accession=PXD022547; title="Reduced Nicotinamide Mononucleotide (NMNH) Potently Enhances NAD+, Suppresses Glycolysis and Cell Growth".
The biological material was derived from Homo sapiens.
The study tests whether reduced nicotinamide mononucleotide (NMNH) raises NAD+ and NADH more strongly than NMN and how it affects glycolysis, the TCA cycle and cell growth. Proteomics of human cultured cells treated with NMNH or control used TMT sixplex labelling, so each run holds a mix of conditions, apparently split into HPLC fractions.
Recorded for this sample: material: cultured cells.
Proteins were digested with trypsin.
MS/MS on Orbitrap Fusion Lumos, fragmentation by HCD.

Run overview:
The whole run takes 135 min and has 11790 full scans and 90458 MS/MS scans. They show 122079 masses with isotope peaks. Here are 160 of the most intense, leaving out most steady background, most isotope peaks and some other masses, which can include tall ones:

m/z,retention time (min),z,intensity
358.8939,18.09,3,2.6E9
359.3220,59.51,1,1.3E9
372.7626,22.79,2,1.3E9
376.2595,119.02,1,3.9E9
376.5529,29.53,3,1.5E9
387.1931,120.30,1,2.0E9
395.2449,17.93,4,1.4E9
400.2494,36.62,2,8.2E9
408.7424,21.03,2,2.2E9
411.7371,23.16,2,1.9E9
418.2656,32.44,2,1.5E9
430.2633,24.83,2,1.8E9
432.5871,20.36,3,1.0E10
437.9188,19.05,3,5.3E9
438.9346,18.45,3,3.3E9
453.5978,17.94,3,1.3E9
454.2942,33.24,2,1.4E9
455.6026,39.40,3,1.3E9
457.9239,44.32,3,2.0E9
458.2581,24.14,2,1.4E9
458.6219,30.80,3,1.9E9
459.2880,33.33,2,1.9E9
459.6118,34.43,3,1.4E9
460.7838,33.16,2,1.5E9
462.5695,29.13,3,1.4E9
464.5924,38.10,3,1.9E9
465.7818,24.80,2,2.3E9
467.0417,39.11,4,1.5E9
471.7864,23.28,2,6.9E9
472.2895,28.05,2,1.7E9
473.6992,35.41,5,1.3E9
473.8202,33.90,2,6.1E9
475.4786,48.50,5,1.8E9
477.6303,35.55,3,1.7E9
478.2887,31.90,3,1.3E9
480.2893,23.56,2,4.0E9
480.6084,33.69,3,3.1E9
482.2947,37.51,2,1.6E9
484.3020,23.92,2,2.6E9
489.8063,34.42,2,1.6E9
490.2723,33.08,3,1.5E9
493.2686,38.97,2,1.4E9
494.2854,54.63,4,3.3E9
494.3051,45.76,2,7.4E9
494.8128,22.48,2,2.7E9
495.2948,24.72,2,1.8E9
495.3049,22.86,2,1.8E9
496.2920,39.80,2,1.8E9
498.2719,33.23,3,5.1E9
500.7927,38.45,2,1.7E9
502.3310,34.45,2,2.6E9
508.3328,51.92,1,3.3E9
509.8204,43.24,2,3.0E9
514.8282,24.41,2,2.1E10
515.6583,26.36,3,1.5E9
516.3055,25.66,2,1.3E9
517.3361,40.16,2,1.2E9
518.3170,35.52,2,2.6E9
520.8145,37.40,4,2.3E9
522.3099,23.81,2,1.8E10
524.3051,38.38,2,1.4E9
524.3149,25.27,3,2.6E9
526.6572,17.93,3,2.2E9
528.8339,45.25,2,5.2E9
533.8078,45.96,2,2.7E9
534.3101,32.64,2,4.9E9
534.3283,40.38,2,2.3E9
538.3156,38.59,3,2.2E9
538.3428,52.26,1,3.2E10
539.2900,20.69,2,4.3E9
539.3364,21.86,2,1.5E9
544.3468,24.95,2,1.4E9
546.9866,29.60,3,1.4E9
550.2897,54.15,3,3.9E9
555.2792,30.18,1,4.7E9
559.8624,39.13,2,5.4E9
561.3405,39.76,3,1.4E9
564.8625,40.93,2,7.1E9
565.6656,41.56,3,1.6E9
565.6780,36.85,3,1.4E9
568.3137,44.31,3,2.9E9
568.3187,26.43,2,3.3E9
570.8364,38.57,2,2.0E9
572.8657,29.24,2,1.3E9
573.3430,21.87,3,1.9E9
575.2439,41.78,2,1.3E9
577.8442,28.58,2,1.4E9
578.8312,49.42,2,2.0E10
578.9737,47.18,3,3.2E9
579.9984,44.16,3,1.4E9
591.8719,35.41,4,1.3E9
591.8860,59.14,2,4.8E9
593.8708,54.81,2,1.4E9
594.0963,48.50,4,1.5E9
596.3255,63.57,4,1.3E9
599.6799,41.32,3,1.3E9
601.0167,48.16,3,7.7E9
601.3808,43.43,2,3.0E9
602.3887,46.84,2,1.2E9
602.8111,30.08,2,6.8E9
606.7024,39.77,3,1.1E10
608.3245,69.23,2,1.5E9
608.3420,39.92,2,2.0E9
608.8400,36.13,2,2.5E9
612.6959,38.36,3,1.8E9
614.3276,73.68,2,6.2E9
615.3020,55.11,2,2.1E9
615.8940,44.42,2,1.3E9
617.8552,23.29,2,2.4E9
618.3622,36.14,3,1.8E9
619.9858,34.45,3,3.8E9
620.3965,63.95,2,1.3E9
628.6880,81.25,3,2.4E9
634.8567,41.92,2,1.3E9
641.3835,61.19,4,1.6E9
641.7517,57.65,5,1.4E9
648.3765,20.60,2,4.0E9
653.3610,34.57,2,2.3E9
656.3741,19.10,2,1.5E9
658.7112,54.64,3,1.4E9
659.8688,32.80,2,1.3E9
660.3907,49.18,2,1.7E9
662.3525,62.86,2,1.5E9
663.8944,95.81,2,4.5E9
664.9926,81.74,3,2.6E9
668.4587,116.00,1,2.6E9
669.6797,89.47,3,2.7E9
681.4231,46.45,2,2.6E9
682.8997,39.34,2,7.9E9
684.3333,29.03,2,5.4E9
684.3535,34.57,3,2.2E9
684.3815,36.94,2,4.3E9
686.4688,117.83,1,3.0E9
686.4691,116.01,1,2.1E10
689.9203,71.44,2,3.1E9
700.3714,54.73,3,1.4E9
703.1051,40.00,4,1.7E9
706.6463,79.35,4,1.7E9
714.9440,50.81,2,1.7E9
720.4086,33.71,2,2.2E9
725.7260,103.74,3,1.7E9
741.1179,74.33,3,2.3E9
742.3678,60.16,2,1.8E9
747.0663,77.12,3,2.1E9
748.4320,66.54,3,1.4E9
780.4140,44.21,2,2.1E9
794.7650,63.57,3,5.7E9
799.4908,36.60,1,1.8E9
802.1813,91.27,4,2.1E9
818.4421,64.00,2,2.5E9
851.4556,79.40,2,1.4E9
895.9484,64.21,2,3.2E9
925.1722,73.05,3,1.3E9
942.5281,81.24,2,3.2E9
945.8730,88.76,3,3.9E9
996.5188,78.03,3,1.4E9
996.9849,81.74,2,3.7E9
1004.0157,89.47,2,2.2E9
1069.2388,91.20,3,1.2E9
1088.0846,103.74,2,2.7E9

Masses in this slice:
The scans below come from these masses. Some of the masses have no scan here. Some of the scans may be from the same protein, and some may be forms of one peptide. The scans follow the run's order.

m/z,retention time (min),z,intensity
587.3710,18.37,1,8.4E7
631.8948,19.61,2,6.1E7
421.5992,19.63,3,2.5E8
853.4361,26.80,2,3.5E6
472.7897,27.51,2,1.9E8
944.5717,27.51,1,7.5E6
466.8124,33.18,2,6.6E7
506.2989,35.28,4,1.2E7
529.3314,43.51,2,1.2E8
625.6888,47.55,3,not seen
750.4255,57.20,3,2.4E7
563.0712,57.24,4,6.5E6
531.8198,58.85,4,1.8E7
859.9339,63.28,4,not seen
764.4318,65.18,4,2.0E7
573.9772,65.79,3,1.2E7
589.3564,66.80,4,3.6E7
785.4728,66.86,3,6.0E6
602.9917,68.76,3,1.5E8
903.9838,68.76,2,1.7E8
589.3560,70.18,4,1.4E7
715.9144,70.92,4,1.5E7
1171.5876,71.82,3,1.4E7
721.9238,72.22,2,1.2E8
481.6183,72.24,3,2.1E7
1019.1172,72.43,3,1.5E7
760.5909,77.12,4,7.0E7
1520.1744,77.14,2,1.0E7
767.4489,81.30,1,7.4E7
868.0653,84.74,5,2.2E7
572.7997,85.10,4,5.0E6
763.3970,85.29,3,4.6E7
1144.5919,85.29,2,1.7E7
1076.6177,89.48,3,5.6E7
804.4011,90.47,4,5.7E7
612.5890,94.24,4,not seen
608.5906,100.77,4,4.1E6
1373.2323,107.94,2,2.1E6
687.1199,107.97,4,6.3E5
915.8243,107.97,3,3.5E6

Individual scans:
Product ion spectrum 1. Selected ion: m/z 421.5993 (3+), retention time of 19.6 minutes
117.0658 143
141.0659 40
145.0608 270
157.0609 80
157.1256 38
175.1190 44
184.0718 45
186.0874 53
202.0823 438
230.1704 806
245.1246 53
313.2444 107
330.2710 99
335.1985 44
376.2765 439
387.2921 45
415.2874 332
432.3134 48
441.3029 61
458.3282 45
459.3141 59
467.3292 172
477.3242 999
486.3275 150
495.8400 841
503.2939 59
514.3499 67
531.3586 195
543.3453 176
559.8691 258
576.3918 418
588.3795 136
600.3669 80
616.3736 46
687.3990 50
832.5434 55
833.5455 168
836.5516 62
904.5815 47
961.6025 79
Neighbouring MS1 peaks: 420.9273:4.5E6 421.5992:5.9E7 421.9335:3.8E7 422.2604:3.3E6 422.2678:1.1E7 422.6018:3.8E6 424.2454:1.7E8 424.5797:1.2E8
Peak identities: 376.2765 [y1 +K(+229.16)], 477.3242 [y2 +T], 576.3918 [y3 +V], 467.3292 [y4(2+) +K(+229.16)], 495.8400 [y5(2+) +G], 531.3586 [y6(2+) +A], 559.8691 [y7(2+) +G], 588.3795 [y8(2+) +G], 145.0608 [b2 +SG], 202.0823 [b3 +G], 687.3990 [b6 +AGK(+229.16)], 459.3141 [y2-H2O], 458.3282 [y4-H2O(2+)], 184.0718 [b3-H2O], 335.1985 [b6-H2O(2+)], 117.0658 [a2], 186.0874 [int(GGA)], 387.2921 [int(GK(+229.16)-CO)], 415.2874 [int(GK(+229.16))], 486.3275 [int(AGK(+229.16))], 543.3453 [int(GAGK(+229.16))], 230.1704 [whole tag]
Possible sequences:
* SGGAGK(+229.16)VTK(+229.16) - confident, 99%

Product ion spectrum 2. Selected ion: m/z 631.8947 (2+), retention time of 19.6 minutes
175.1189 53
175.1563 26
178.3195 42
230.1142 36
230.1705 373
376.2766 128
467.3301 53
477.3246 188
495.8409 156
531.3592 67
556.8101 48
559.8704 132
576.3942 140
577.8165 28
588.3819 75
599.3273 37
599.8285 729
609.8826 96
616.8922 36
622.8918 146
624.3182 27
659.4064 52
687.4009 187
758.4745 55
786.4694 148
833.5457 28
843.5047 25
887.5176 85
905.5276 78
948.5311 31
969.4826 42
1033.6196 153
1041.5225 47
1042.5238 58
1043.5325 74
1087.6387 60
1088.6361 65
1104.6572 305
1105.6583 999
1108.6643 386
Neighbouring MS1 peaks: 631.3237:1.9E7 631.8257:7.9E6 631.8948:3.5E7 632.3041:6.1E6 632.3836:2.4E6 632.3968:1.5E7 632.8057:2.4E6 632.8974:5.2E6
The same neutral mass as scan 1, at another charge and at about the same time. The peaks in common include that scan's y1, y2, y3, y4(2+), y5(2+), y6(2+), y7(2+) and y8(2+).
Peak identities: 376.2766 [y1 +K(+229.16)], 477.3246 [y2 +T], 576.3942 [y3 +V], 467.3301 [y4(2+) +K(+229.16)], 495.8409 [y5(2+) +G], 531.3592 [y6(2+) +A], 559.8704 [y7(2+) +G], 588.3819 [y8(2+) +G], 687.4009 [b6], 786.4694 [b7 +V], 887.5176 [b8 +T], 659.4064 [a6], 758.4745 [a7], 622.8918 [p-H2O(2+)], 230.1705 [whole tag]
Possible sequences:
* SGGAGK(+229.16)VTK(+229.16) - confident, 99%

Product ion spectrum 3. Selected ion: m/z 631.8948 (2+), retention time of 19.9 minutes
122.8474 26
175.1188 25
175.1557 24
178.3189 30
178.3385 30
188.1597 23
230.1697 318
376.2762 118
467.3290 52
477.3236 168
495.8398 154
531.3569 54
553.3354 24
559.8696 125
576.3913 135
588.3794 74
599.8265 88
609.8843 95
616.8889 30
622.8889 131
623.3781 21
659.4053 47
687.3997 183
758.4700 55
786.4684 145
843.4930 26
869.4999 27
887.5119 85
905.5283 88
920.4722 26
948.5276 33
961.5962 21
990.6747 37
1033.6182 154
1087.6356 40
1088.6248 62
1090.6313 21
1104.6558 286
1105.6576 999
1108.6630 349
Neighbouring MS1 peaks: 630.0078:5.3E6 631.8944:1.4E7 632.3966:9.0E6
The same precursor as scan 2 and at about the same time. Recurring here: that scan's y1, y2, y3, y4(2+), y5(2+), y6(2+), y7(2+) and y8(2+).
Peak identities: 376.2762 [y1 +K(+229.16)], 477.3236 [y2 +T], 576.3913 [y3 +V], 467.3290 [y4(2+) +K(+229.16)], 990.6747 [y5 +G], 495.8398 [y5(2+)], 531.3569 [y6(2+) +A], 559.8696 [y7(2+) +G], 588.3794 [y8(2+) +G], 687.3997 [b6], 786.4684 [b7 +V], 887.5119 [b8 +T], 869.4999 [b8-H2O], 659.4053 [a6], 758.4700 [a7], 622.8889 [p-H2O(2+)], 623.3781 [p-NH3(2+)], 230.1697 [whole tag]
Possible sequences:
* SGGAGK(+229.16)VTK(+229.16) - confident, 99%

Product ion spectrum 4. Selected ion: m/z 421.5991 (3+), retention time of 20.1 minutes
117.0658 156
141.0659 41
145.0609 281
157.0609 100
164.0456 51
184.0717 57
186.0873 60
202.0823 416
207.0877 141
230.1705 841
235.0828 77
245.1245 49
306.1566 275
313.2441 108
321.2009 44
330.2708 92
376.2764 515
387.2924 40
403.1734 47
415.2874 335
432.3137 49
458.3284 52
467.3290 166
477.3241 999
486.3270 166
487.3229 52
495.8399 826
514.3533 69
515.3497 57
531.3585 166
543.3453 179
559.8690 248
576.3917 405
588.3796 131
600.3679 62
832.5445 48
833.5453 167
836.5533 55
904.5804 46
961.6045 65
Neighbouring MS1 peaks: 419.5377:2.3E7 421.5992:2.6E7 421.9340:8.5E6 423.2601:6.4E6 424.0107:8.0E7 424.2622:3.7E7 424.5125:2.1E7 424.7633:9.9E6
Same neutral mass as scan 3, in a different charge state and at about the same time. Recurring here: scan 3's y1, y2, y3, y4(2+), y5(2+), y6(2+), y7(2+) and y8(2+).
Peak identities: 376.2764 [y1 +K(+229.16)], 477.3241 [y2 +T], 576.3917 [y3 +V], 467.3290 [y4(2+) +K(+229.16)], 495.8399 [y5(2+) +G], 531.3585 [y6(2+) +A], 559.8690 [y7(2+) +G], 588.3796 [y8(2+) +G], 145.0609 [b2 +SG], 202.0823 [b3 +G], 458.3284 [y4-H2O(2+)], 487.3229 [y5-NH3(2+)], 184.0717 [b3-H2O], 117.0658 [a2], 186.0873 [int(GGA)], 387.2924 [int(GK(+229.16)-CO)], 415.2874 [int(GK(+229.16))], 486.3270 [int(AGK(+229.16))], 514.3533 [int(GK(+229.16)V)], 543.3453 [int(GAGK(+229.16))], 230.1705 [whole tag]
Possible sequences:
* SGGAGK(+229.16)VTK(+229.16) - confident, 99%

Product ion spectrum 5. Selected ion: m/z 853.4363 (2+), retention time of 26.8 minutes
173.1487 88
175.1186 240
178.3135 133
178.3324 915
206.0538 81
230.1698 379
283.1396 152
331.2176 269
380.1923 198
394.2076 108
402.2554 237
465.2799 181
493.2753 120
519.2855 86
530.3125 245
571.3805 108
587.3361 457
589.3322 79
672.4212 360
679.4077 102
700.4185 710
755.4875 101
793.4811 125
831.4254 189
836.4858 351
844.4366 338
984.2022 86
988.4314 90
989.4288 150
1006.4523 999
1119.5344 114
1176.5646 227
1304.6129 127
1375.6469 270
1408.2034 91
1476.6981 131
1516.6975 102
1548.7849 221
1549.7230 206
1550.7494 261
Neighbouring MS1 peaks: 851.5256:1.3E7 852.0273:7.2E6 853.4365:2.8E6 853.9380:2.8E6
Peak identities: 175.1186 [y1 +R], 1006.4523 [y10], 1119.5344 [y11 +L], 1176.5646 [y12 +G], 1304.6129 [y13 +Q], 1375.6469 [y14 +A], 331.2176 [b1 +(+229.16)-T], 402.2554 [b2 +A], 530.3125 [b3 +Q], 587.3361 [b4 +G], 700.4185 [b5 +L], 988.4314 [y10-H2O], 989.4288 [y10-NH3], 836.4858 [b7-H2O], 672.4212 [a5], 844.4366 [p-H2O(2+)], 230.1698 [whole tag]
Possible sequences:
* (+229.16)-TAQGLPGTSNSNSSR - probable, 90%

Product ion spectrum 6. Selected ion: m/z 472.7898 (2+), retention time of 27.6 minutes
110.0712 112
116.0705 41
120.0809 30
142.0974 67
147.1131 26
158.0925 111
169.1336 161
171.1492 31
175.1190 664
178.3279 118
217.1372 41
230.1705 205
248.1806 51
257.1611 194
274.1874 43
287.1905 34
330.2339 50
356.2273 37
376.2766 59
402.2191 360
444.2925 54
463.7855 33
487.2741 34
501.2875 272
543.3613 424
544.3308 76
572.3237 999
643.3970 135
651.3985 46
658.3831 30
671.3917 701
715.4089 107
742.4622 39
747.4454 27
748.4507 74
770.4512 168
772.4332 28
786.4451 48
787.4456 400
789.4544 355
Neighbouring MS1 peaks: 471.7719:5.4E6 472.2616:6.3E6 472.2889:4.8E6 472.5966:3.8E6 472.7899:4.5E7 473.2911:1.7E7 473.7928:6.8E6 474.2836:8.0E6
Peak identities: 175.1190 [y1 +R], 274.1874 [y2 +V], 444.2925 [y4 +AV], 543.3613 [y5 +V], 658.3831 [y6 +D], 287.1905 [b1 +(+229.16)-G], 402.2191 [b2 +D], 501.2875 [b3 +V], 572.3237 [b4 +A], 671.3917 [b5 +V], 158.0925 [y1-NH3], 257.1611 [y2-NH3], 356.2273 [y3-NH3], 544.3308 [a4], 643.3970 [a5], 463.7855 [p-H2O(2+)], 230.1705 [whole tag]
Possible sequences:
* (+229.16)-GDVAVVR - confident, 99%

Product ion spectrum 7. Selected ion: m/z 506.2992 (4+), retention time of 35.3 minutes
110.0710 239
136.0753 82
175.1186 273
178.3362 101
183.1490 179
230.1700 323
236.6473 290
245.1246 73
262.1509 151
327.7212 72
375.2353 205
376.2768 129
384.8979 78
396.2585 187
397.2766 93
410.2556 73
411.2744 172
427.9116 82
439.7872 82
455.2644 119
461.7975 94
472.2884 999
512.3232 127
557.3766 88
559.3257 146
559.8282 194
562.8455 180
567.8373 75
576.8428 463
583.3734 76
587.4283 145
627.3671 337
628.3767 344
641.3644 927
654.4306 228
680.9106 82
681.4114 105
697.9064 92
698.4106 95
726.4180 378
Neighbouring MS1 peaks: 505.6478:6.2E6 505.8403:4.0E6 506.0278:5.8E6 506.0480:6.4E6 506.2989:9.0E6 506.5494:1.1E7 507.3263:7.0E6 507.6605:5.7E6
Peak identities: 175.1186 [y1 +R], 262.1509 [y2 +S], 375.2353 [y3 +I], 472.2884 [y4 +P], 236.6473 [y4(2+)], 628.3767 [y6 +GV], 587.4283 [b1 +(+229.16)-K(+229.16)], 411.2744 [b3(2+) +PH], 461.7975 [b4(2+) +T], 512.3232 [b5(2+) +T], 576.8428 [b6(2+) +E], 384.8979 [b6(3+)], 641.3644 [b7(2+) +E], 427.9116 [b7(3+)], 697.9064 [b8(2+) +I], 726.4180 [b9(2+) +G], 245.1246 [y2-NH3], 455.2644 [y4-NH3], 567.8373 [b6-H2O(2+)], 110.0710 [imm H], 230.1700 [whole tag], 698.4106 [b8(2+) M+1]
Possible sequences:
* (+229.16)-K(+229.16)PHTTEEIGVPISR - confident, 99%

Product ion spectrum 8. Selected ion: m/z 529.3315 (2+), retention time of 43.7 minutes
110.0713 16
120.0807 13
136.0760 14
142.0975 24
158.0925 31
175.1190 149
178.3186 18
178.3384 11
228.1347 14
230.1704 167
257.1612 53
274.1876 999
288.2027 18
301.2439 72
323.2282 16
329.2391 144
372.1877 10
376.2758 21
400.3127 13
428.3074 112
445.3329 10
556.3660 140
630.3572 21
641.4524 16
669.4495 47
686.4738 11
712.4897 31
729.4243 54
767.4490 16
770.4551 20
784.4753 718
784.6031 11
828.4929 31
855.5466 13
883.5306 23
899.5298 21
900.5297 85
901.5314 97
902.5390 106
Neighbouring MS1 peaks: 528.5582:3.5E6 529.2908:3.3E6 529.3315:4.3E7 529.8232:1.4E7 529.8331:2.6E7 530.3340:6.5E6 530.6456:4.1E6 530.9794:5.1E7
Peak identities: 175.1190 [y1 +R], 274.1876 [y2 +V], 630.3572 [y5 +QLD], 729.4243 [y6 +V], 329.2391 [b1 +(+229.16)-V], 428.3074 [b2 +V], 556.3660 [b3 +Q], 669.4495 [b4 +L], 784.4753 [b5 +D], 158.0925 [y1-NH3], 257.1612 [y2-NH3], 372.1877 [y3-NH3], 767.4490 [b5-NH3], 301.2439 [a1], 400.3127 [a2], 641.4524 [a4], 228.1347 [int(VQ)], 230.1704 [whole tag]
Possible sequences:
* (+229.16)-VVQLDVR - confident, 99%

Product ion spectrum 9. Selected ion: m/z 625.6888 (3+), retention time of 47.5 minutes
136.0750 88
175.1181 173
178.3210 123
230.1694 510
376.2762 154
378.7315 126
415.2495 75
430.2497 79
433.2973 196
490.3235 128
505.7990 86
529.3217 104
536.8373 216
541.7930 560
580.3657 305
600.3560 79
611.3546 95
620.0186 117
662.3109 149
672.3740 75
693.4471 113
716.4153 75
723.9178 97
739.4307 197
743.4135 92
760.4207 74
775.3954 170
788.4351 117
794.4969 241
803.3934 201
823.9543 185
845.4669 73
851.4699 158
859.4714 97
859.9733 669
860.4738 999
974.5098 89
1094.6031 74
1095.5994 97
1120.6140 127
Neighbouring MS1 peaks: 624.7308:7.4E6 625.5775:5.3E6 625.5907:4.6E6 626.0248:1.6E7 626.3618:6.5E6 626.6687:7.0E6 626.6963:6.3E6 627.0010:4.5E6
Peak identities: 175.1181 [y1 +R], 536.8373 [y7(2+)], 415.2495 [b2 +(+229.16)-GQ], 803.3934 [b5 +LC(+57.02)D], 775.3954 [a5], 620.0186 [p-NH3(3+)], 230.1694 [whole tag]
Possible sequences:
* (+229.16)-GQLC(+57.02)DLNAELK(+229.16)R - probable, 90%

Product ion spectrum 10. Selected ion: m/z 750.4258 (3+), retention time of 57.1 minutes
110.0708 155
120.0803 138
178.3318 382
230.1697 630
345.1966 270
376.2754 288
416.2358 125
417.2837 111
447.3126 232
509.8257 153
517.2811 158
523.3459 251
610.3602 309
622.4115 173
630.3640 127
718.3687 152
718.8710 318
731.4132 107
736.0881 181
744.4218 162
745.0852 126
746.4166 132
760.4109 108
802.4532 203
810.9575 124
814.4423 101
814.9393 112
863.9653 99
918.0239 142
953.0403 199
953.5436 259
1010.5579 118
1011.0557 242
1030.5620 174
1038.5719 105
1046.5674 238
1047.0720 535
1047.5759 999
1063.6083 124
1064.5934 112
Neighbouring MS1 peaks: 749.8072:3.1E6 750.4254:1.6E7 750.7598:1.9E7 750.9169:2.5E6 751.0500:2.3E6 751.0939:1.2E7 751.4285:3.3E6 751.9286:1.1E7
Peak identities: 376.2754 [y1 +K(+229.16)], 523.3459 [y2 +F], 622.4115 [y3 +V], 1063.6083 [y7], 610.3602 [y8(2+) +R], 953.0403 [y15(2+)], 345.1966 [b1 +(+229.16)-D], 416.2358 [b2 +A], 517.2811 [b3 +T], 630.3640 [b4 +L], 731.4132 [b5 +T], 802.4532 [b6 +A], 1030.5620 [b8 +LD], 863.9653 [b14(2+)], 744.4218 [p-H2O(3+)], 120.0803 [imm F], 230.1697 [whole tag], 953.5436 [y15(2+) M+1]
Possible sequences:
* (+229.16)-DATLTALDRGQQQVFK(+229.16) - confident, 99%

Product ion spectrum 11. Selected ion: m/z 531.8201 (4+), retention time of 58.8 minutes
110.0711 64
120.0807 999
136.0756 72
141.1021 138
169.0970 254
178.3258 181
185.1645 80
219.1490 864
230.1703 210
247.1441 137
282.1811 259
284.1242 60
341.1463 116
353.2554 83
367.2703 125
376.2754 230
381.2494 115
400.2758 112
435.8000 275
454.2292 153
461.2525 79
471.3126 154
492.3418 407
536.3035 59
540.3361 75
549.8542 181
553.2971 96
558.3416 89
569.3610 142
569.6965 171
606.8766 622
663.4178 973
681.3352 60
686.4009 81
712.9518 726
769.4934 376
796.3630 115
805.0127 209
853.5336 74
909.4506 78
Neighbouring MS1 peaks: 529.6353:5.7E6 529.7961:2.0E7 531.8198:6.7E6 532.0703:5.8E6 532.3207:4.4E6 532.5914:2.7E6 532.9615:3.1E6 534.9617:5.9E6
Peak identities: 376.2754 [y1 +K(+229.16)], 367.2703 [y2(2+) +K(+229.16)], 435.8000 [y3(2+) +H], 492.3418 [y4(2+) +I], 549.8542 [y5(2+) +D], 606.8766 [y6(2+) +N], 663.4178 [y7(2+) +L], 712.9518 [y8(2+) +V], 769.4934 [y9(2+) +L], 805.0127 [y10(2+) +A], 853.5336 [y11(2+) +P], 569.3610 [y11(3+)], 247.1441 [b2 +FV], 219.1490 [a2], 141.1021 [int(PA-CO)], 169.0970 [int(PA)], 282.1811 [int(PAL)], 284.1242 [int(DPA)], 341.1463 [int(GDPA)], 381.2494 [int(PALV)], 110.0711 [imm H], 120.0807 [imm F], 230.1703 [whole tag], 569.6965 [y11(3+) M+1]
Possible sequences:
* FVGDPALVLNDIHK(+229.16)K(+229.16) - confident, 99%

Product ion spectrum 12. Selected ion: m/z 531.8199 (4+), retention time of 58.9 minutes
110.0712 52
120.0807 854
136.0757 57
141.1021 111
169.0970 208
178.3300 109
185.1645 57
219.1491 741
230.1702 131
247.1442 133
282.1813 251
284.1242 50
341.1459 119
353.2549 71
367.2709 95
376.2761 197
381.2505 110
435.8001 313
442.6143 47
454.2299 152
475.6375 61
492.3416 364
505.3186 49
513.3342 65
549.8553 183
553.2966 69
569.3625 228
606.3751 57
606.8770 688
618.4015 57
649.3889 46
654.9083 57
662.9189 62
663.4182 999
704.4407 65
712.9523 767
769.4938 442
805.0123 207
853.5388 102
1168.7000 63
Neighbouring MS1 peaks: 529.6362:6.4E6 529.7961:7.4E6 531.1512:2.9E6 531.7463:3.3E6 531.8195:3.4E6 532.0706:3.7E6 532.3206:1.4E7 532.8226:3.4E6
The same precursor as scan 11 and at about the same time. Shared peaks include that scan's y5(2+), y6(2+), y7(2+), y8(2+), y9(2+), y10(2+), y11(2+) and y11(3+).
Peak identities: 376.2761 [y1 +K(+229.16)], 367.2709 [y2(2+) +K(+229.16)], 435.8001 [y3(2+) +H], 492.3416 [y4(2+) +I], 549.8553 [y5(2+) +D], 606.8770 [y6(2+) +N], 663.4182 [y7(2+) +L], 442.6143 [y7(3+)], 712.9523 [y8(2+) +V], 475.6375 [y8(3+)], 769.4938 [y9(2+) +L], 513.3342 [y9(3+)], 805.0123 [y10(2+) +A], 853.5388 [y11(2+) +P], 569.3625 [y11(3+)], 247.1442 [b2 +FV], 654.9083 [y7-NH3(2+)], 704.4407 [y8-NH3(2+)], 219.1491 [a2], 141.1021 [int(PA-CO)], 169.0970 [int(PA)], 282.1813 [int(PAL)], 284.1242 [int(DPA)], 341.1459 [int(GDPA)], 381.2505 [int(PALV)], 110.0712 [imm H], 120.0807 [imm F], 230.1702 [whole tag]
Possible sequences:
* FVGDPALVLNDIHK(+229.16)K(+229.16) - confident, 99%

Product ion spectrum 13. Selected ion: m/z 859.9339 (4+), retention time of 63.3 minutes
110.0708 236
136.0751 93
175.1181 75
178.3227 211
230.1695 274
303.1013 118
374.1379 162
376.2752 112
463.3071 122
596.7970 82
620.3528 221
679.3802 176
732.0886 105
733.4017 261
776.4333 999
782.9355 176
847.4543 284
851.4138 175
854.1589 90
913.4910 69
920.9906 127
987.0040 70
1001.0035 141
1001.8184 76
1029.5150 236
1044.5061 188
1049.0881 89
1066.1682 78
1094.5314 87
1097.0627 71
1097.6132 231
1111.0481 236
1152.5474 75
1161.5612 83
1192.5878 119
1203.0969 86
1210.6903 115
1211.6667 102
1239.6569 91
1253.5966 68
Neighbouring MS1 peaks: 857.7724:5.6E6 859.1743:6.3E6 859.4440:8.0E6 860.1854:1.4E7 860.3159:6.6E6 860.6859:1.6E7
Peak identities: 376.2752 [y1 +K(+229.16)], 463.3071 [y2 +S], 679.3802 [y4 +SE], 776.4333 [y5 +P], 913.4910 [y6 +H], 620.3528 [b6(2+)], 733.4017 [b8(2+) +PE], 782.9355 [b9(2+) +V], 847.4543 [b10(2+) +E], 920.9906 [b11(2+) +F], 1001.0035 [b12(2+) +C(+57.02)], 1029.5150 [b13(2+) +G], 1111.0481 [b14(2+) +Y], 1161.5612 [b15(2+) +T], 1203.0969 [b16-H2O(2+)], 110.0708 [imm H], 136.0751 [imm Y], 230.1695 [whole tag]
Possible sequences:
* (+229.16)-YMIMK(+229.16)NPEVEFC(+57.02)GYTTTHPSESK(+229.16) - confident, 99%

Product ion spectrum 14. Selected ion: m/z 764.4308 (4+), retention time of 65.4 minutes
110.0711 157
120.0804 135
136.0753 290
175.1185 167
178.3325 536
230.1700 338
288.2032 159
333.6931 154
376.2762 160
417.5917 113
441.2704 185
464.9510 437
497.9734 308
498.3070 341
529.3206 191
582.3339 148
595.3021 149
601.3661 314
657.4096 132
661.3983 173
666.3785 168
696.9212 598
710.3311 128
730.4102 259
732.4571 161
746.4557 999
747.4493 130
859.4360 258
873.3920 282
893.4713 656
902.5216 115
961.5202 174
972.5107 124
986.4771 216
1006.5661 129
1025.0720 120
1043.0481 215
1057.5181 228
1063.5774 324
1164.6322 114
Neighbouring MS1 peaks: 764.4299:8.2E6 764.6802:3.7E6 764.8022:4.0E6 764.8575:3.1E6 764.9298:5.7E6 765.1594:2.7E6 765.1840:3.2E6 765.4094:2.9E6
Peak identities: none made
Possible sequences: no confident match

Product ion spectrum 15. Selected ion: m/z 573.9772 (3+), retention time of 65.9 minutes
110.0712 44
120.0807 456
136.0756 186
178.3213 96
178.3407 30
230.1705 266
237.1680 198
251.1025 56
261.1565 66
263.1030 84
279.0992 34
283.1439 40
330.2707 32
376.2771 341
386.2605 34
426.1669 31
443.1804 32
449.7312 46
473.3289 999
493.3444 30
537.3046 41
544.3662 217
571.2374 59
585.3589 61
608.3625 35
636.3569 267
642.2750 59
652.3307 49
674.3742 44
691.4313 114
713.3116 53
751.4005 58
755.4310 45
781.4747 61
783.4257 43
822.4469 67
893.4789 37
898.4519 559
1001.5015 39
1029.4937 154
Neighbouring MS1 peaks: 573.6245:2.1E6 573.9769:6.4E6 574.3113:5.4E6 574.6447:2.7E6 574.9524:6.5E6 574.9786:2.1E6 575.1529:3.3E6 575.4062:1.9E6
Peak identities: 376.2771 [y1 +K(+229.16)], 473.3289 [y2 +P], 237.1680 [y2(2+)], 544.3662 [y3 +A], 691.4313 [y4 +F], 636.3569 [b3 +K(+229.16)DY], 783.4257 [b4 +F], 898.4519 [b5 +D], 449.7312 [b5(2+)], 1029.4937 [b6 +M], 330.2707 [a1], 608.3625 [a3], 755.4310 [a4], 1001.5015 [a6], 251.1025 [int(DY-CO)], 263.1030 [int(FD)], 279.0992 [int(DY)], 426.1669 [int(DYF)], 120.0807 [imm F], 136.0756 [imm Y], 230.1705 [whole tag]
Possible sequences:
* K(+229.16)DYFDMFAPK(+229.16) - probable, 90%
* (+229.16)-KDYFDMFAPK(+229.16) - unlikely, 5%
The fragments leave the site open.

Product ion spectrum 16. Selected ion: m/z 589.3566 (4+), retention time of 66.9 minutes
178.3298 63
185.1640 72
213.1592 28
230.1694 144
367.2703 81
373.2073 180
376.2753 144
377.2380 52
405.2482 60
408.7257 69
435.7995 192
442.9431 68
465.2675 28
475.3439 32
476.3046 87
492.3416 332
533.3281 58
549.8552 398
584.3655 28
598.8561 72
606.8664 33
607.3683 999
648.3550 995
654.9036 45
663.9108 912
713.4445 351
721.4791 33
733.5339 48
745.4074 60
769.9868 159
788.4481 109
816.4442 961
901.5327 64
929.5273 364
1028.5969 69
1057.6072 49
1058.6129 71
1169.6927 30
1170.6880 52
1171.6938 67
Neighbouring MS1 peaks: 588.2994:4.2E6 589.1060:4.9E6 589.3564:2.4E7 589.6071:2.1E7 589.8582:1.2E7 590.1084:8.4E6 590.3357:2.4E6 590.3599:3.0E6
Against scan 11, the neutral mass is about 230.15 Da heavier. Recurring here: that scan's y1, y2(2+), y3(2+), y4(2+) and y5(2+).
Peak identities: 376.2753 [y1 +K(+229.16)], 733.5339 [y2 +K(+229.16)], 367.2703 [y2(2+)], 435.7995 [y3(2+) +H], 492.3416 [y4(2+) +I], 549.8552 [y5(2+) +D], 607.3683 [y6(2+) +N(+0.98)], 405.2482 [y6(3+)], 663.9108 [y7(2+) +L], 442.9431 [y7(3+)], 713.4445 [y8(2+) +V], 769.9868 [y9(2+) +L], 377.2380 [b1 +(+229.16)-F], 476.3046 [b2 +V], 533.3281 [b3 +G], 648.3550 [b4 +D], 745.4074 [b5 +P], 816.4442 [b6 +A], 929.5273 [b7 +L], 1028.5969 [b8 +V], 598.8561 [y6-NH3(2+)], 654.9036 [y7-H2O(2+)], 788.4481 [a6], 901.5327 [a7], 185.1640 [int(LV-CO)], 213.1592 [int(LV)], 230.1694 [whole tag]
Possible sequences:
* (+229.16)-FVGDPALVLN(+0.98)DIHK(+229.16)K(+229.16) - confident, 99%

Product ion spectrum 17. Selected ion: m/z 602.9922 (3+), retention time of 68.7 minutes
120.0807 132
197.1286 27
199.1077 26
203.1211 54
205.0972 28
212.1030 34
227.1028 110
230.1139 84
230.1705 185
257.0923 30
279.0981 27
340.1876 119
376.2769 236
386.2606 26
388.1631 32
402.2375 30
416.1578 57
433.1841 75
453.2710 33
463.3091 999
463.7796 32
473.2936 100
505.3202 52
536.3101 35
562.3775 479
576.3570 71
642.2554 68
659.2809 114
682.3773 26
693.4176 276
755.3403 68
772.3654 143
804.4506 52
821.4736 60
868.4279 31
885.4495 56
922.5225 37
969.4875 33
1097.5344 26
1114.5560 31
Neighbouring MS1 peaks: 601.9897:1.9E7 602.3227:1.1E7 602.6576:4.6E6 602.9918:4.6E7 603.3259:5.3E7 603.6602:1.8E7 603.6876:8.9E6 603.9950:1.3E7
Peak identities: 376.2769 [y1 +K(+229.16)], 463.3091 [y2 +S], 562.3775 [y3 +V], 693.4176 [y4 +M], 821.4736 [y5 +Q], 922.5225 [y6 +T], 205.0972 [b2 +FG], 433.1841 [b5 +GGN], 659.2809 [b7 +PE], 772.3654 [b8 +L], 885.4495 [b9 +L], 1114.5560 [b11 +TQ], 804.4506 [y5-NH3], 402.2375 [y5-H2O(2+)], 416.1578 [b5-NH3], 642.2554 [b7-NH3], 755.3403 [b8-NH3], 868.4279 [b9-NH3], 1097.5344 [b11-NH3], 199.1077 [int(PE-CO)], 212.1030 [int(NP)], 227.1028 [int(PE)], 230.1139 [int(TQ)], 340.1876 [int(PEL)], 453.2710 [int(PELL)], 682.3773 [int(PELLTQ)], 120.0807 [imm F], 230.1705 [whole tag]
Possible sequences:
* FGGGNPELLTQMVSK(+229.16) - confident, 99%

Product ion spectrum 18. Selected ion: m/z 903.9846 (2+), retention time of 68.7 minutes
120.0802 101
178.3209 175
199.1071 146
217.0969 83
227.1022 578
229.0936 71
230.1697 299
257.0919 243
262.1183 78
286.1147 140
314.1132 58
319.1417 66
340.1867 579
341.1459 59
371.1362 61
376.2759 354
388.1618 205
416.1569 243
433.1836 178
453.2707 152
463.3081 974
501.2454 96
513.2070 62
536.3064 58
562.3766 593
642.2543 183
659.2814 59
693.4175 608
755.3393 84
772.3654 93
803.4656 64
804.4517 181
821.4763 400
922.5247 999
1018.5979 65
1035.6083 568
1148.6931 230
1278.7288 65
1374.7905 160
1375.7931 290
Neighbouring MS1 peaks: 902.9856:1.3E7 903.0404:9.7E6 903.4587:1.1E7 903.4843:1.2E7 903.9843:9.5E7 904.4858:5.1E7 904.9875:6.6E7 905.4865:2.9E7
Same neutral mass as scan 17, at another charge and at about the same time. Recurring here: that scan's b7, b8, y1, y2, y3, y4, y5 and y6.
Peak identities: 376.2759 [y1 +K(+229.16)], 463.3081 [y2 +S], 562.3766 [y3 +V], 693.4175 [y4 +M], 821.4763 [y5 +Q], 922.5247 [y6 +T], 1035.6083 [y7 +L], 1148.6931 [y8 +L], 1374.7905 [y10 +PE], 262.1183 [b3 +FGG], 319.1417 [b4 +G], 433.1836 [b5 +N], 659.2814 [b7 +PE], 772.3654 [b8 +L], 803.4656 [y5-H2O], 804.4517 [y5-NH3], 416.1569 [b5-NH3], 513.2070 [b6-NH3], 642.2543 [b7-NH3], 755.3393 [b8-NH3], 199.1071 [int(PE-CO)], 227.1022 [int(PE)], 229.0936 [int(GGN)], 286.1147 [int(GGGN)], 340.1867 [int(PEL)], 341.1459 [int(NPE)], 453.2707 [int(PELL)], 120.0802 [imm F], 230.1697 [whole tag]
Possible sequences:
* FGGGNPELLTQMVSK(+229.16) - confident, 99%

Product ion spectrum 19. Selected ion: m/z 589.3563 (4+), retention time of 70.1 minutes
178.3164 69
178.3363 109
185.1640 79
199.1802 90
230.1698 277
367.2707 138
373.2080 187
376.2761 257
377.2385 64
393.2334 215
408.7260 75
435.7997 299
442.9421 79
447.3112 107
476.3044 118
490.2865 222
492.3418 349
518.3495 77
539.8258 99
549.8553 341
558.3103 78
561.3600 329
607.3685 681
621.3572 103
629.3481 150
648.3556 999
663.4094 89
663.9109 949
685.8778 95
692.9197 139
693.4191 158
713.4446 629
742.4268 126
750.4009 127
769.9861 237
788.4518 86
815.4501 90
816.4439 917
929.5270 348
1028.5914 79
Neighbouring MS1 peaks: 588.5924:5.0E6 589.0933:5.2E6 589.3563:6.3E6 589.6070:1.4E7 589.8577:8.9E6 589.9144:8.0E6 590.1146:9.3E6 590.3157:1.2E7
The same precursor as scan 16, but 3 min later. The peaks in common include scan 16's y3(2+), y4(2+), y5(2+), y6(2+), y7(2+), y7(3+), y8(2+) and y9(2+).
Peak identities: 376.2761 [y1 +K(+229.16)], 367.2707 [y2(2+) +K(+229.16)], 435.7997 [y3(2+) +H], 492.3418 [y4(2+) +I], 549.8553 [y5(2+) +D], 607.3685 [y6(2+) +N(+0.98)], 663.9109 [y7(2+) +L], 442.9421 [y7(3+)], 713.4446 [y8(2+) +V], 769.9861 [y9(2+) +L], 377.2385 [b1 +(+229.16)-F], 476.3044 [b2 +V], 648.3556 [b4 +GD], 816.4439 [b6 +PA], 929.5270 [b7 +L], 1028.5914 [b8 +V], 788.4518 [a6], 230.1698 [whole tag]
Possible sequences:
* (+229.16)-FVGDPALVLN(+0.98)DIHK(+229.16)K(+229.16) - confident, 99%

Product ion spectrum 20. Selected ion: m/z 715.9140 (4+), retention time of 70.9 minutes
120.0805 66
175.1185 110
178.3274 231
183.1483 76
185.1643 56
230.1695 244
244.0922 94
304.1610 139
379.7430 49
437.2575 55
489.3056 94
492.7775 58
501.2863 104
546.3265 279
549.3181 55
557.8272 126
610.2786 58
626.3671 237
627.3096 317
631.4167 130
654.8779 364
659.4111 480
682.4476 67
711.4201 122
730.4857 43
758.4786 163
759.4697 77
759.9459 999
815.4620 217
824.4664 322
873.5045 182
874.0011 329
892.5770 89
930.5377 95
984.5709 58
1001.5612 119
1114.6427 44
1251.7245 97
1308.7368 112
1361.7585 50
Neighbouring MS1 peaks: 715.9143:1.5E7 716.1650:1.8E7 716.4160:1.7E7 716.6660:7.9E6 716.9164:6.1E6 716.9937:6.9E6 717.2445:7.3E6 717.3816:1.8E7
Peak identities: 175.1185 [y1 +R], 304.1610 [y2 +E], 627.3096 [y5 +PPE], 984.5709 [y6 +K(+229.16)], 1251.7245 [y9 +PGL], 626.3671 [y9(2+)], 1308.7368 [y10 +G], 654.8779 [y10(2+)], 711.4201 [y11(2+) +L], 759.9459 [y12(2+) +P], 824.4664 [y13(2+) +E], 874.0011 [y14(2+) +V], 930.5377 [y15(2+) +L], 489.3056 [b2 +K(+229.16)M], 546.3265 [b3 +G], 659.4111 [b4 +L], 758.4786 [b5 +V], 379.7430 [b5(2+)], 873.5045 [b6 +D], 437.2575 [b6(2+)], 1001.5612 [b7 +Q], 501.2863 [b7(2+)], 1114.6427 [b8 +L], 557.8272 [b8(2+)], 610.2786 [y5-NH3], 815.4620 [y13-H2O(2+)], 492.7775 [b7-NH3(2+)], 549.3181 [b8-NH3(2+)], 631.4167 [a4], 730.4857 [a5], 244.0922 [int(DQ)], 230.1695 [whole tag]
Possible sequences:
* K(+229.16)MGLVDQLVEPLGPGLK(+229.16)PPEER - confident, 99%

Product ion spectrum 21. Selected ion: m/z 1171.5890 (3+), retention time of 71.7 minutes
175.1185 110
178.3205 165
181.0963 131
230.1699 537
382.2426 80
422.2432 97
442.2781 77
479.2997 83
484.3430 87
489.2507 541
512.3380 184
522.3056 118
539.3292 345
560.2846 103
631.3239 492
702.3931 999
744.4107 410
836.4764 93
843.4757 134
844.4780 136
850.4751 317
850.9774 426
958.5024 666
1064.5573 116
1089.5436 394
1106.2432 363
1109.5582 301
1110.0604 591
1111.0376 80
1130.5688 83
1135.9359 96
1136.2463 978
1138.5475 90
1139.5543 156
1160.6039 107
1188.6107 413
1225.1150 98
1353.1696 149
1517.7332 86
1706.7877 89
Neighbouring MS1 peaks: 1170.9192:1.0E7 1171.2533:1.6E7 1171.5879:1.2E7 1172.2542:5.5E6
Peak identities: 175.1185 [y1 +R], 442.2781 [y4 +PLG], 539.3292 [y5 +P], 702.3931 [y6 +Y], 1064.5573 [y9 +FSQ], 489.2507 [b3 +(+229.16)-SGD], 560.2846 [b4 +A], 631.3239 [b5 +A], 744.4107 [b6 +I], 843.4757 [b7 +V], 1225.1150 [b19(2+)], 522.3056 [y5-NH3], 1139.5543 [y18-NH3(2+)], 1188.6107 [y19-H2O(2+)], 512.3380 [int(PGK(+229.16))], 230.1699 [whole tag], 844.4780 [b7 M+1]
Possible sequences:
* (+229.16)-SGDAAIVEM(+15.99)VPGK(+229.16)PM(+15.99)C(+57.02)VESFSQYPPLGR - probable, 90%

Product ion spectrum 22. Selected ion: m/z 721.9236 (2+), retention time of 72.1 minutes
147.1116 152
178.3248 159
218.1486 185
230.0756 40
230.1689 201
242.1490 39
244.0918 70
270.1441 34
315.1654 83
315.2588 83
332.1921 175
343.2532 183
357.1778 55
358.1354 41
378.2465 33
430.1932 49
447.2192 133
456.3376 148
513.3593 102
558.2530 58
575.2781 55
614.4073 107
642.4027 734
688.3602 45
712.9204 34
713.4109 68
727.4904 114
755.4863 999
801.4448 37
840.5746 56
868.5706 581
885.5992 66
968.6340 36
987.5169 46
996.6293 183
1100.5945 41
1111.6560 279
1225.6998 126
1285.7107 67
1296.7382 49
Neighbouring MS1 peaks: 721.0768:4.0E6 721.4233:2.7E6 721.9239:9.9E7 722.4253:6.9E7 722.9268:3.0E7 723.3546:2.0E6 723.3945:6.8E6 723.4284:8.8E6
Peak identities: none made
Possible sequences: no reliable match

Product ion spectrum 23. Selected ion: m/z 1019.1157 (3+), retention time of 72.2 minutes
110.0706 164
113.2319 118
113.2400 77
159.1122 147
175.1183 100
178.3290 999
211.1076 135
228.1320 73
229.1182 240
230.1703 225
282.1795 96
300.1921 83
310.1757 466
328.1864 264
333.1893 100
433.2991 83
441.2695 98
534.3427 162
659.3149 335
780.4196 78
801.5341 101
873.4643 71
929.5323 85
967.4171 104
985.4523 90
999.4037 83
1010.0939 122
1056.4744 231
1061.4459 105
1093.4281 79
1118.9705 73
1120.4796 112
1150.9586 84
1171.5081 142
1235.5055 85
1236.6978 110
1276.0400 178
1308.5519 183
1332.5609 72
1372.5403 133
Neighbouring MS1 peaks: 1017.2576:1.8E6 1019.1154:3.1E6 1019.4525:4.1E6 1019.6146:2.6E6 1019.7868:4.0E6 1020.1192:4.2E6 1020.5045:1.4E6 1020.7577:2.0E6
Peak identities: 175.1183 [y1 +R], 333.1893 [y3 +GT], 659.3149 [y5 +YY], 1120.4796 [y9], 1235.5055 [y10 +D], 1372.5403 [y11 +H], 999.4037 [y16(2+)], 1093.4281 [y18(2+) +TS], 1150.9586 [y19(2+) +D], 229.1182 [b2 +(+42.01)-VS], 328.1864 [b3 +V], 441.2695 [b4 +I], 1056.4744 [y9-CH4SO], 1308.5519 [y11-CH4SO], 1061.4459 [y18-CH4SO(2+)], 211.1076 [b2-H2O], 310.1757 [b3-H2O], 300.1921 [a3], 228.1320 [int(IN)], 110.0706 [imm H]
Possible sequences:
* (+42.01)-VSVINTVDTSHEDMIHDAQM(+15.99)DYYGTR - probable, 90%

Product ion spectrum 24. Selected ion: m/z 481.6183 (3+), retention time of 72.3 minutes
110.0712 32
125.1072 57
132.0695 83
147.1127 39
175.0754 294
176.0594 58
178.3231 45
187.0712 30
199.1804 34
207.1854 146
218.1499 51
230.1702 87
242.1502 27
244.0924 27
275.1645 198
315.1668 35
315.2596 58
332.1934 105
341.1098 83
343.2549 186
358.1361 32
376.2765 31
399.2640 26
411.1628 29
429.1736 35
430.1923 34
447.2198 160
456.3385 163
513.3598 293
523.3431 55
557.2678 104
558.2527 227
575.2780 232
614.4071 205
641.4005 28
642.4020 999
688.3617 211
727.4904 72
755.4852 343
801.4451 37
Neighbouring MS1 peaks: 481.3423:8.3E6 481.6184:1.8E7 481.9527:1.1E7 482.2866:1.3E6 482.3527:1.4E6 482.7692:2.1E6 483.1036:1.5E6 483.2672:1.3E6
Peak identities: none made
Possible sequences: unassigned

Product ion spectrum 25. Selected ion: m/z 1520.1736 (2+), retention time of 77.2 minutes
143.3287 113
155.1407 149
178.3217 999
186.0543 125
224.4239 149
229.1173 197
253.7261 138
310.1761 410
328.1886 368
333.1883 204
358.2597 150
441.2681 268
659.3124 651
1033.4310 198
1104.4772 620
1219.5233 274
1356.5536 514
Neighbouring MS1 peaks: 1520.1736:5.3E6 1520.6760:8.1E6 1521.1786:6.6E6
Relative to scan 23, this peptide measures about 15.99 Da lighter. Shared peaks include scan 23's b2, b3, b4, y3 and y5. Moved by the same mass: that scan's y9 to 1104.4772, y10 to 1219.5233, y11 to 1356.5536.
Peak identities: 333.1883 [y3 +GTR], 659.3124 [y5 +YY], 1033.4310 [y8 +QMD], 1104.4772 [y9 +A], 1219.5233 [y10 +D], 1356.5536 [y11 +H], 229.1173 [b2 +(+42.01)-VS], 328.1886 [b3 +V], 441.2681 [b4 +I], 310.1761 [b3-H2O]
Possible sequences:
* (+42.01)-VSVINTVDTSHEDMIHDAQMDYYGTR - probable, 90%

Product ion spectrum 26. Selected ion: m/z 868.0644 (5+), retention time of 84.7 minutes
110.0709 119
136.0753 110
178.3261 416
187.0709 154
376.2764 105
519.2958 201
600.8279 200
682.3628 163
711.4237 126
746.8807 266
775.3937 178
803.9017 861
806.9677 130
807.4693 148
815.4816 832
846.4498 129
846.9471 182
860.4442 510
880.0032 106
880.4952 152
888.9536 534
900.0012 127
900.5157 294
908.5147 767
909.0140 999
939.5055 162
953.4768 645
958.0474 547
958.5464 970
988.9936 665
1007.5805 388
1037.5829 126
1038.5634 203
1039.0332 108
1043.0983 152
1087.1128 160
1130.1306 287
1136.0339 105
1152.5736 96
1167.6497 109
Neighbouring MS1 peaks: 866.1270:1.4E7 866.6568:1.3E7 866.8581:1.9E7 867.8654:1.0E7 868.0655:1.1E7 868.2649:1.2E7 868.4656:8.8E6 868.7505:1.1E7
Peak identities: none made
Possible sequences: no reliable match

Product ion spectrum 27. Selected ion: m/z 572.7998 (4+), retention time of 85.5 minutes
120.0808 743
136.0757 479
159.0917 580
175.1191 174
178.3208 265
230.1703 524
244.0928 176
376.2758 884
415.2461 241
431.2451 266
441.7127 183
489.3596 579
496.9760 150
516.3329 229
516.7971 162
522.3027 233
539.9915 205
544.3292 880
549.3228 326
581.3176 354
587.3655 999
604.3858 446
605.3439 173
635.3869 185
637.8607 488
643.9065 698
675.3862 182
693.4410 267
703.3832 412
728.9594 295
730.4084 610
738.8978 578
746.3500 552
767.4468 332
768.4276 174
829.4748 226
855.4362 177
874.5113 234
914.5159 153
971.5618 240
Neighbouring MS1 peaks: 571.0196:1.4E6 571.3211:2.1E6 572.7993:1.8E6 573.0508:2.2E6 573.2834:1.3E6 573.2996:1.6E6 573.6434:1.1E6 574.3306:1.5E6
Peak identities: 376.2758 [y1 +K(+229.16)], 489.3596 [y2 +I], 604.3858 [y3 +D], 767.4468 [y4 +Y], 914.5159 [y5 +F], 431.2451 [b2 +(+229.16)-SN], 544.3292 [b3 +I], 730.4084 [b4 +W], 829.4748 [b5 +V], 587.3655 [y3-NH3], 516.3329 [a3], 244.0928 [int(AGD)], 120.0808 [imm F], 136.0757 [imm Y], 159.0917 [imm W], 230.1703 [whole tag]
Possible sequences:
* (+229.16)-SNIWVAGDAAC(+57.02)FYDIK(+229.16) - confident, 99%

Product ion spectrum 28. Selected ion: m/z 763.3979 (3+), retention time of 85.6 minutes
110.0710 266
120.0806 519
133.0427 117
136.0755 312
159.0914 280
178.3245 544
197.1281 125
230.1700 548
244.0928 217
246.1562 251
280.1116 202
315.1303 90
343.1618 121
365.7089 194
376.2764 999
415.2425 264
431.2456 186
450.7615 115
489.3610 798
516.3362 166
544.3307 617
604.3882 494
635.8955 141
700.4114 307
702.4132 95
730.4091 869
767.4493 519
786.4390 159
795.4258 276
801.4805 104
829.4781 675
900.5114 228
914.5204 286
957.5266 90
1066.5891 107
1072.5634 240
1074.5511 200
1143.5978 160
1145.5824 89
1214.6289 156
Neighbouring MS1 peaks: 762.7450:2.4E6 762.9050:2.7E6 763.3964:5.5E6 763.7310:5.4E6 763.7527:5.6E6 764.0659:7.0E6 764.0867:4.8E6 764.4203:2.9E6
Same neutral mass as scan 27, at another charge and at about the same time. Shared peaks include that scan's b3, b4, b5, y1, y2, y3, y4 and y5.
Peak identities: 376.2764 [y1 +K(+229.16)], 489.3610 [y2 +I], 604.3882 [y3 +D], 767.4493 [y4 +Y], 914.5204 [y5 +F], 1074.5511 [y6 +C(+57.02)], 1145.5824 [y7 +A], 431.2456 [b2 +(+229.16)-SN], 544.3307 [b3 +I], 730.4091 [b4 +W], 829.4781 [b5 +V], 900.5114 [b6 +A], 957.5266 [b7 +G], 1072.5634 [b8 +D], 1143.5978 [b9 +A], 1214.6289 [b10 +A], 516.3362 [a3], 702.4132 [a4], 801.4805 [a5], 244.0928 [int(AGD)], 315.1303 [int(AGDA)], 343.1618 [int(VAGD)], 120.0806 [imm F], 133.0427 [imm C(cam)], 136.0755 [imm Y], 159.0914 [imm W], 230.1700 [whole tag]
Possible sequences:
* (+229.16)-SNIWVAGDAAC(+57.02)FYDIK(+229.16) - confident, 99%

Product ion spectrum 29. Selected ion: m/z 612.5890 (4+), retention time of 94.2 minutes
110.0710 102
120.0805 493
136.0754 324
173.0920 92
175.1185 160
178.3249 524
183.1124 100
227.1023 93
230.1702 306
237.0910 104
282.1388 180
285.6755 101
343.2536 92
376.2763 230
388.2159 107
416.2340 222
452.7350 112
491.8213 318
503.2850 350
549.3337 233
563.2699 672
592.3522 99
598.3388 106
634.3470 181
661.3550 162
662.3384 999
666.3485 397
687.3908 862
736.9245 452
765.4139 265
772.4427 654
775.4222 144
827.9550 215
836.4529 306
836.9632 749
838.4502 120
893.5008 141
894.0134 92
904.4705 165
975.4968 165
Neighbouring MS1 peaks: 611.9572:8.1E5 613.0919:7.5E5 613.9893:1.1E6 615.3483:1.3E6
Peak identities: 175.1185 [y1 +R], 491.8213 [y6(2+)], 549.3337 [y7(2+) +D], 687.3908 [y9(2+) +FE], 736.9245 [y10(2+) +V], 772.4427 [y11(2+) +A], 836.9632 [y12(2+) +E], 893.5008 [y13(2+) +I], 416.2340 [b2 +(+229.16)-AD], 563.2699 [b3 +M(+15.99)], 662.3384 [b4 +V], 775.4222 [b5 +I], 904.4705 [b6 +E], 975.4968 [b7 +A], 827.9550 [y12-H2O(2+)], 598.3388 [b4-CH4SO], 634.3470 [a4], 110.0710 [imm H], 120.0805 [imm F], 230.1702 [whole tag]
Possible sequences:
* (+229.16)-ADM(+15.99)VIEAVFEDLSLK(+229.16)HR - confident, 99%

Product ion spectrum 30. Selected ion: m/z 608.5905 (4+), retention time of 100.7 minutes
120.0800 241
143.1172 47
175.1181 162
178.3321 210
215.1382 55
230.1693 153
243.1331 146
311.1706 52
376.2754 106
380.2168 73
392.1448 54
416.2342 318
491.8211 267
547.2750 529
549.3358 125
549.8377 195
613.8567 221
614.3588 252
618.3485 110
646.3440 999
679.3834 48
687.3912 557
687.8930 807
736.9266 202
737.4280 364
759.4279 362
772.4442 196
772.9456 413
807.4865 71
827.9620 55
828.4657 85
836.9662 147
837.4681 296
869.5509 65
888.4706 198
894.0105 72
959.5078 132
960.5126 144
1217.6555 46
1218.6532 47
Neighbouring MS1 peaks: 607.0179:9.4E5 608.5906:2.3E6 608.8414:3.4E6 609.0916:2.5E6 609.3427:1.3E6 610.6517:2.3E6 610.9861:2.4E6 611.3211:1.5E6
Relative to scan 29, the neutral mass is about 15.99 Da lighter. The peaks in common include scan 29's b2, y1, y6(2+), y7(2+), y9(2+), y10(2+), y11(2+) and y12(2+). Shifted by that mass: that scan's b3 to 547.2750, b4 to 646.3440, b5 to 759.4279, b6 to 888.4706, b7 to 959.5078.
Peak identities: 175.1181 [y1 +R], 869.5509 [y5], 491.8211 [y6(2+) +L], 549.3358 [y7(2+) +D], 613.8567 [y8(2+) +E], 687.3912 [y9(2+) +F], 736.9266 [y10(2+) +V], 772.4442 [y11(2+) +A], 836.9662 [y12(2+) +E], 416.2342 [b2 +(+229.16)-AD], 547.2750 [b3 +M], 646.3440 [b4 +V], 759.4279 [b5 +I], 888.4706 [b6 +E], 959.5078 [b7 +A], 827.9620 [y12-H2O(2+)], 618.3485 [a4], 215.1382 [int(IE-CO)], 243.1331 [int(IE)], 392.1448 [int(FED)], 120.0800 [imm F], 230.1693 [whole tag], 614.3588 [y8(2+) M+1], 687.8930 [y9(2+) M+1], 828.4657 [y12-H2O(2+) M+1], 960.5126 [b7 M+1]
Possible sequences:
* (+229.16)-ADMVIEAVFEDLSLK(+229.16)HR - confident, 99%

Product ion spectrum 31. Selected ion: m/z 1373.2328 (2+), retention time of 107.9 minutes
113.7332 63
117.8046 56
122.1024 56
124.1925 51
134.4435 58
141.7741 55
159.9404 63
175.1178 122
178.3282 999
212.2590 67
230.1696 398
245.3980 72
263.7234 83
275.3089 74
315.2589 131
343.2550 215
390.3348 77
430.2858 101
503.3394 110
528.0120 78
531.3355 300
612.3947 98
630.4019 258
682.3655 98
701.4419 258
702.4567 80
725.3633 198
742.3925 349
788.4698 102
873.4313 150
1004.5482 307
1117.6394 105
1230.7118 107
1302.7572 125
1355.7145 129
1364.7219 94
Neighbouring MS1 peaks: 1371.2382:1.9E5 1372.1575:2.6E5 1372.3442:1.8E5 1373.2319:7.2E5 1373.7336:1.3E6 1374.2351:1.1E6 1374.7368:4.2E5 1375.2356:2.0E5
Peak identities: 175.1178 [y1 +R], 742.3925 [y6], 873.4313 [y7 +M], 343.2550 [b1 +(+229.16)-L], 430.2858 [b2 +S], 531.3355 [b3 +T], 630.4019 [b4 +V], 701.4419 [b5 +A], 788.4698 [b6 +S], 1004.5482 [b8 +TD], 1117.6394 [b9 +I], 1230.7118 [b10 +L], 725.3633 [y6-NH3], 612.3947 [b4-H2O], 315.2589 [a1], 503.3394 [a3], 1364.7219 [p-NH3(2+)], 230.1696 [whole tag]
Possible sequences:
* (+229.16)-LSTVASTDILATVLEEMPPFPER - confident, 99%

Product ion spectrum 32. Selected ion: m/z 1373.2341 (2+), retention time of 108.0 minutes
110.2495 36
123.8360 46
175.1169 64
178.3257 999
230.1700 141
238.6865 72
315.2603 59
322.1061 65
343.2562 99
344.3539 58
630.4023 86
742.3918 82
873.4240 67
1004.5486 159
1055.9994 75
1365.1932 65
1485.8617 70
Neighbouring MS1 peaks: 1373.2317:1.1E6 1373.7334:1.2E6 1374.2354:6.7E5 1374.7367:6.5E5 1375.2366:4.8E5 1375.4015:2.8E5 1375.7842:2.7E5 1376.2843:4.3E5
Same precursor as scan 31 and at about the same time. Recurring here: that scan's b1, b4, b8, y1, y6 and y7.
Peak identities: 175.1169 [y1 +R], 742.3918 [y6], 873.4240 [y7 +M], 343.2562 [b1 +(+229.16)-L], 630.4023 [b4 +STV], 1004.5486 [b8], 315.2603 [a1], 230.1700 [whole tag]
Possible sequences:
* (+229.16)-LSTVASTDILATVLEEMPPFPER - probable, 90%

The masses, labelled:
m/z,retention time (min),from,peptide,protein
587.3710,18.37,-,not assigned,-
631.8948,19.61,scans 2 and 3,SGGAGK(+229.16)VTK(+229.16),EEF1A2
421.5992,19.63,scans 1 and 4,SGGAGK(+229.16)VTK(+229.16),EEF1A2
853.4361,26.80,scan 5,(+229.16)-TAQGLPGTSNSNSSR,USP36
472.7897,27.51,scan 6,(+229.16)-GDVAVVR,HADHA
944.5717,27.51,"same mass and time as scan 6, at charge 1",(+229.16)-GDVAVVR,HADHA
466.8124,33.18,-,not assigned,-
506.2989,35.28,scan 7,(+229.16)-K(+229.16)PHTTEEIGVPISR,USP36
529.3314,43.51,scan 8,(+229.16)-VVQLDVR,AIFM1
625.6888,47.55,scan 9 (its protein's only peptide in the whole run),(+229.16)-GQLC(+57.02)DLNAELK(+229.16)R,KIFC1 (rests on one peptide)
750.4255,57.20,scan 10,(+229.16)-DATLTALDRGQQQVFK(+229.16),HADHA
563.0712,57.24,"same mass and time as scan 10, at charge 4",(+229.16)-DATLTALDRGQQQVFK(+229.16),HADHA
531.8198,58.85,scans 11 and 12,FVGDPALVLNDIHK(+229.16)K(+229.16),DAG1
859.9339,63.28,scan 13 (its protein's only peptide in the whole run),(+229.16)-YMIMK(+229.16)NPEVEFC(+57.02)GYTTTHPSESK(+229.16),POLR1D (rests on one peptide)
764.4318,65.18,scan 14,not assigned,-
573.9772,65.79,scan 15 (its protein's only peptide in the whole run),K(+229.16)DYFDMFAPK(+229.16) (site uncertain),PXN (rests on one peptide)
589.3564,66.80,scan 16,(+229.16)-FVGDPALVLN(+0.98)DIHK(+229.16)K(+229.16),DAG1
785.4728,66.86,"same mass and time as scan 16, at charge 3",(+229.16)-FVGDPALVLN(+0.98)DIHK(+229.16)K(+229.16),DAG1
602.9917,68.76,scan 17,FGGGNPELLTQMVSK(+229.16),HADHA
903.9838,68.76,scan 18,FGGGNPELLTQMVSK(+229.16),HADHA
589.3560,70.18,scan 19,(+229.16)-FVGDPALVLN(+0.98)DIHK(+229.16)K(+229.16),DAG1
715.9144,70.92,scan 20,K(+229.16)MGLVDQLVEPLGPGLK(+229.16)PPEER,HADHA
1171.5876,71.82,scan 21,(+229.16)-SGDAAIVEM(+15.99)VPGK(+229.16)PM(+15.99)C(+57.02)VESFSQYPPLGR,EEF1A2
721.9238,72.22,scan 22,not assigned,-
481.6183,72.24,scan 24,not assigned,-
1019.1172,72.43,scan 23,(+42.01)-VSVINTVDTSHEDMIHDAQM(+15.99)DYYGTR,SEC13
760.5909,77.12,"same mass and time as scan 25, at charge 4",(+42.01)-VSVINTVDTSHEDMIHDAQMDYYGTR,SEC13
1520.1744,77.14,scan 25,(+42.01)-VSVINTVDTSHEDMIHDAQMDYYGTR,SEC13
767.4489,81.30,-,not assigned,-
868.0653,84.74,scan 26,not assigned,-
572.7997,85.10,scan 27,(+229.16)-SNIWVAGDAAC(+57.02)FYDIK(+229.16),AIFM1
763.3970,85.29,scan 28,(+229.16)-SNIWVAGDAAC(+57.02)FYDIK(+229.16),AIFM1
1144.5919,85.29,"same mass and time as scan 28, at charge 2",(+229.16)-SNIWVAGDAAC(+57.02)FYDIK(+229.16),AIFM1
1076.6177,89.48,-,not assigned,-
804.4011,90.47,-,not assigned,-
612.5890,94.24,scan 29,(+229.16)-ADM(+15.99)VIEAVFEDLSLK(+229.16)HR,HADHA
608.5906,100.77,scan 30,(+229.16)-ADMVIEAVFEDLSLK(+229.16)HR,HADHA
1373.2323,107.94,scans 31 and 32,(+229.16)-LSTVASTDILATVLEEMPPFPER,AP2A2
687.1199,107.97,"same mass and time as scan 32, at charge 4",(+229.16)-LSTVASTDILATVLEEMPPFPER,AP2A2
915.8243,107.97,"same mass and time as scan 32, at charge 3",(+229.16)-LSTVASTDILATVLEEMPPFPER,AP2A2

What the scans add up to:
- Scans 1, 2, 3, 4 and 21: 2 peptides of Elongation factor 1-alpha 2 (EEF1A2, Q05639). These scans cover residues 396-423 and 445-453 of its 463 residues.
- Scans 5 and 7: 2 peptides of Ubiquitin carboxyl-terminal hydrolase 36 (USP36, Q9P275). These scans cover residues 478-491 and 549-563 of its 1123 residues.
- Scans 6, 10, 17, 18, 20, 29 and 30: 5 peptides of Trifunctional enzyme subunit alpha, mitochondrial (HADHA, P40939). These scans cover residues 47-53, 214-235, 391-406, 441-457 and 611-625 of its 763 residues.
- Scans 8, 27 and 28: 2 peptides of Apoptosis-inducing factor 1, mitochondrial (AIFM1, O95831). These scans cover residues 233-239 and 431-446 of its 613 residues.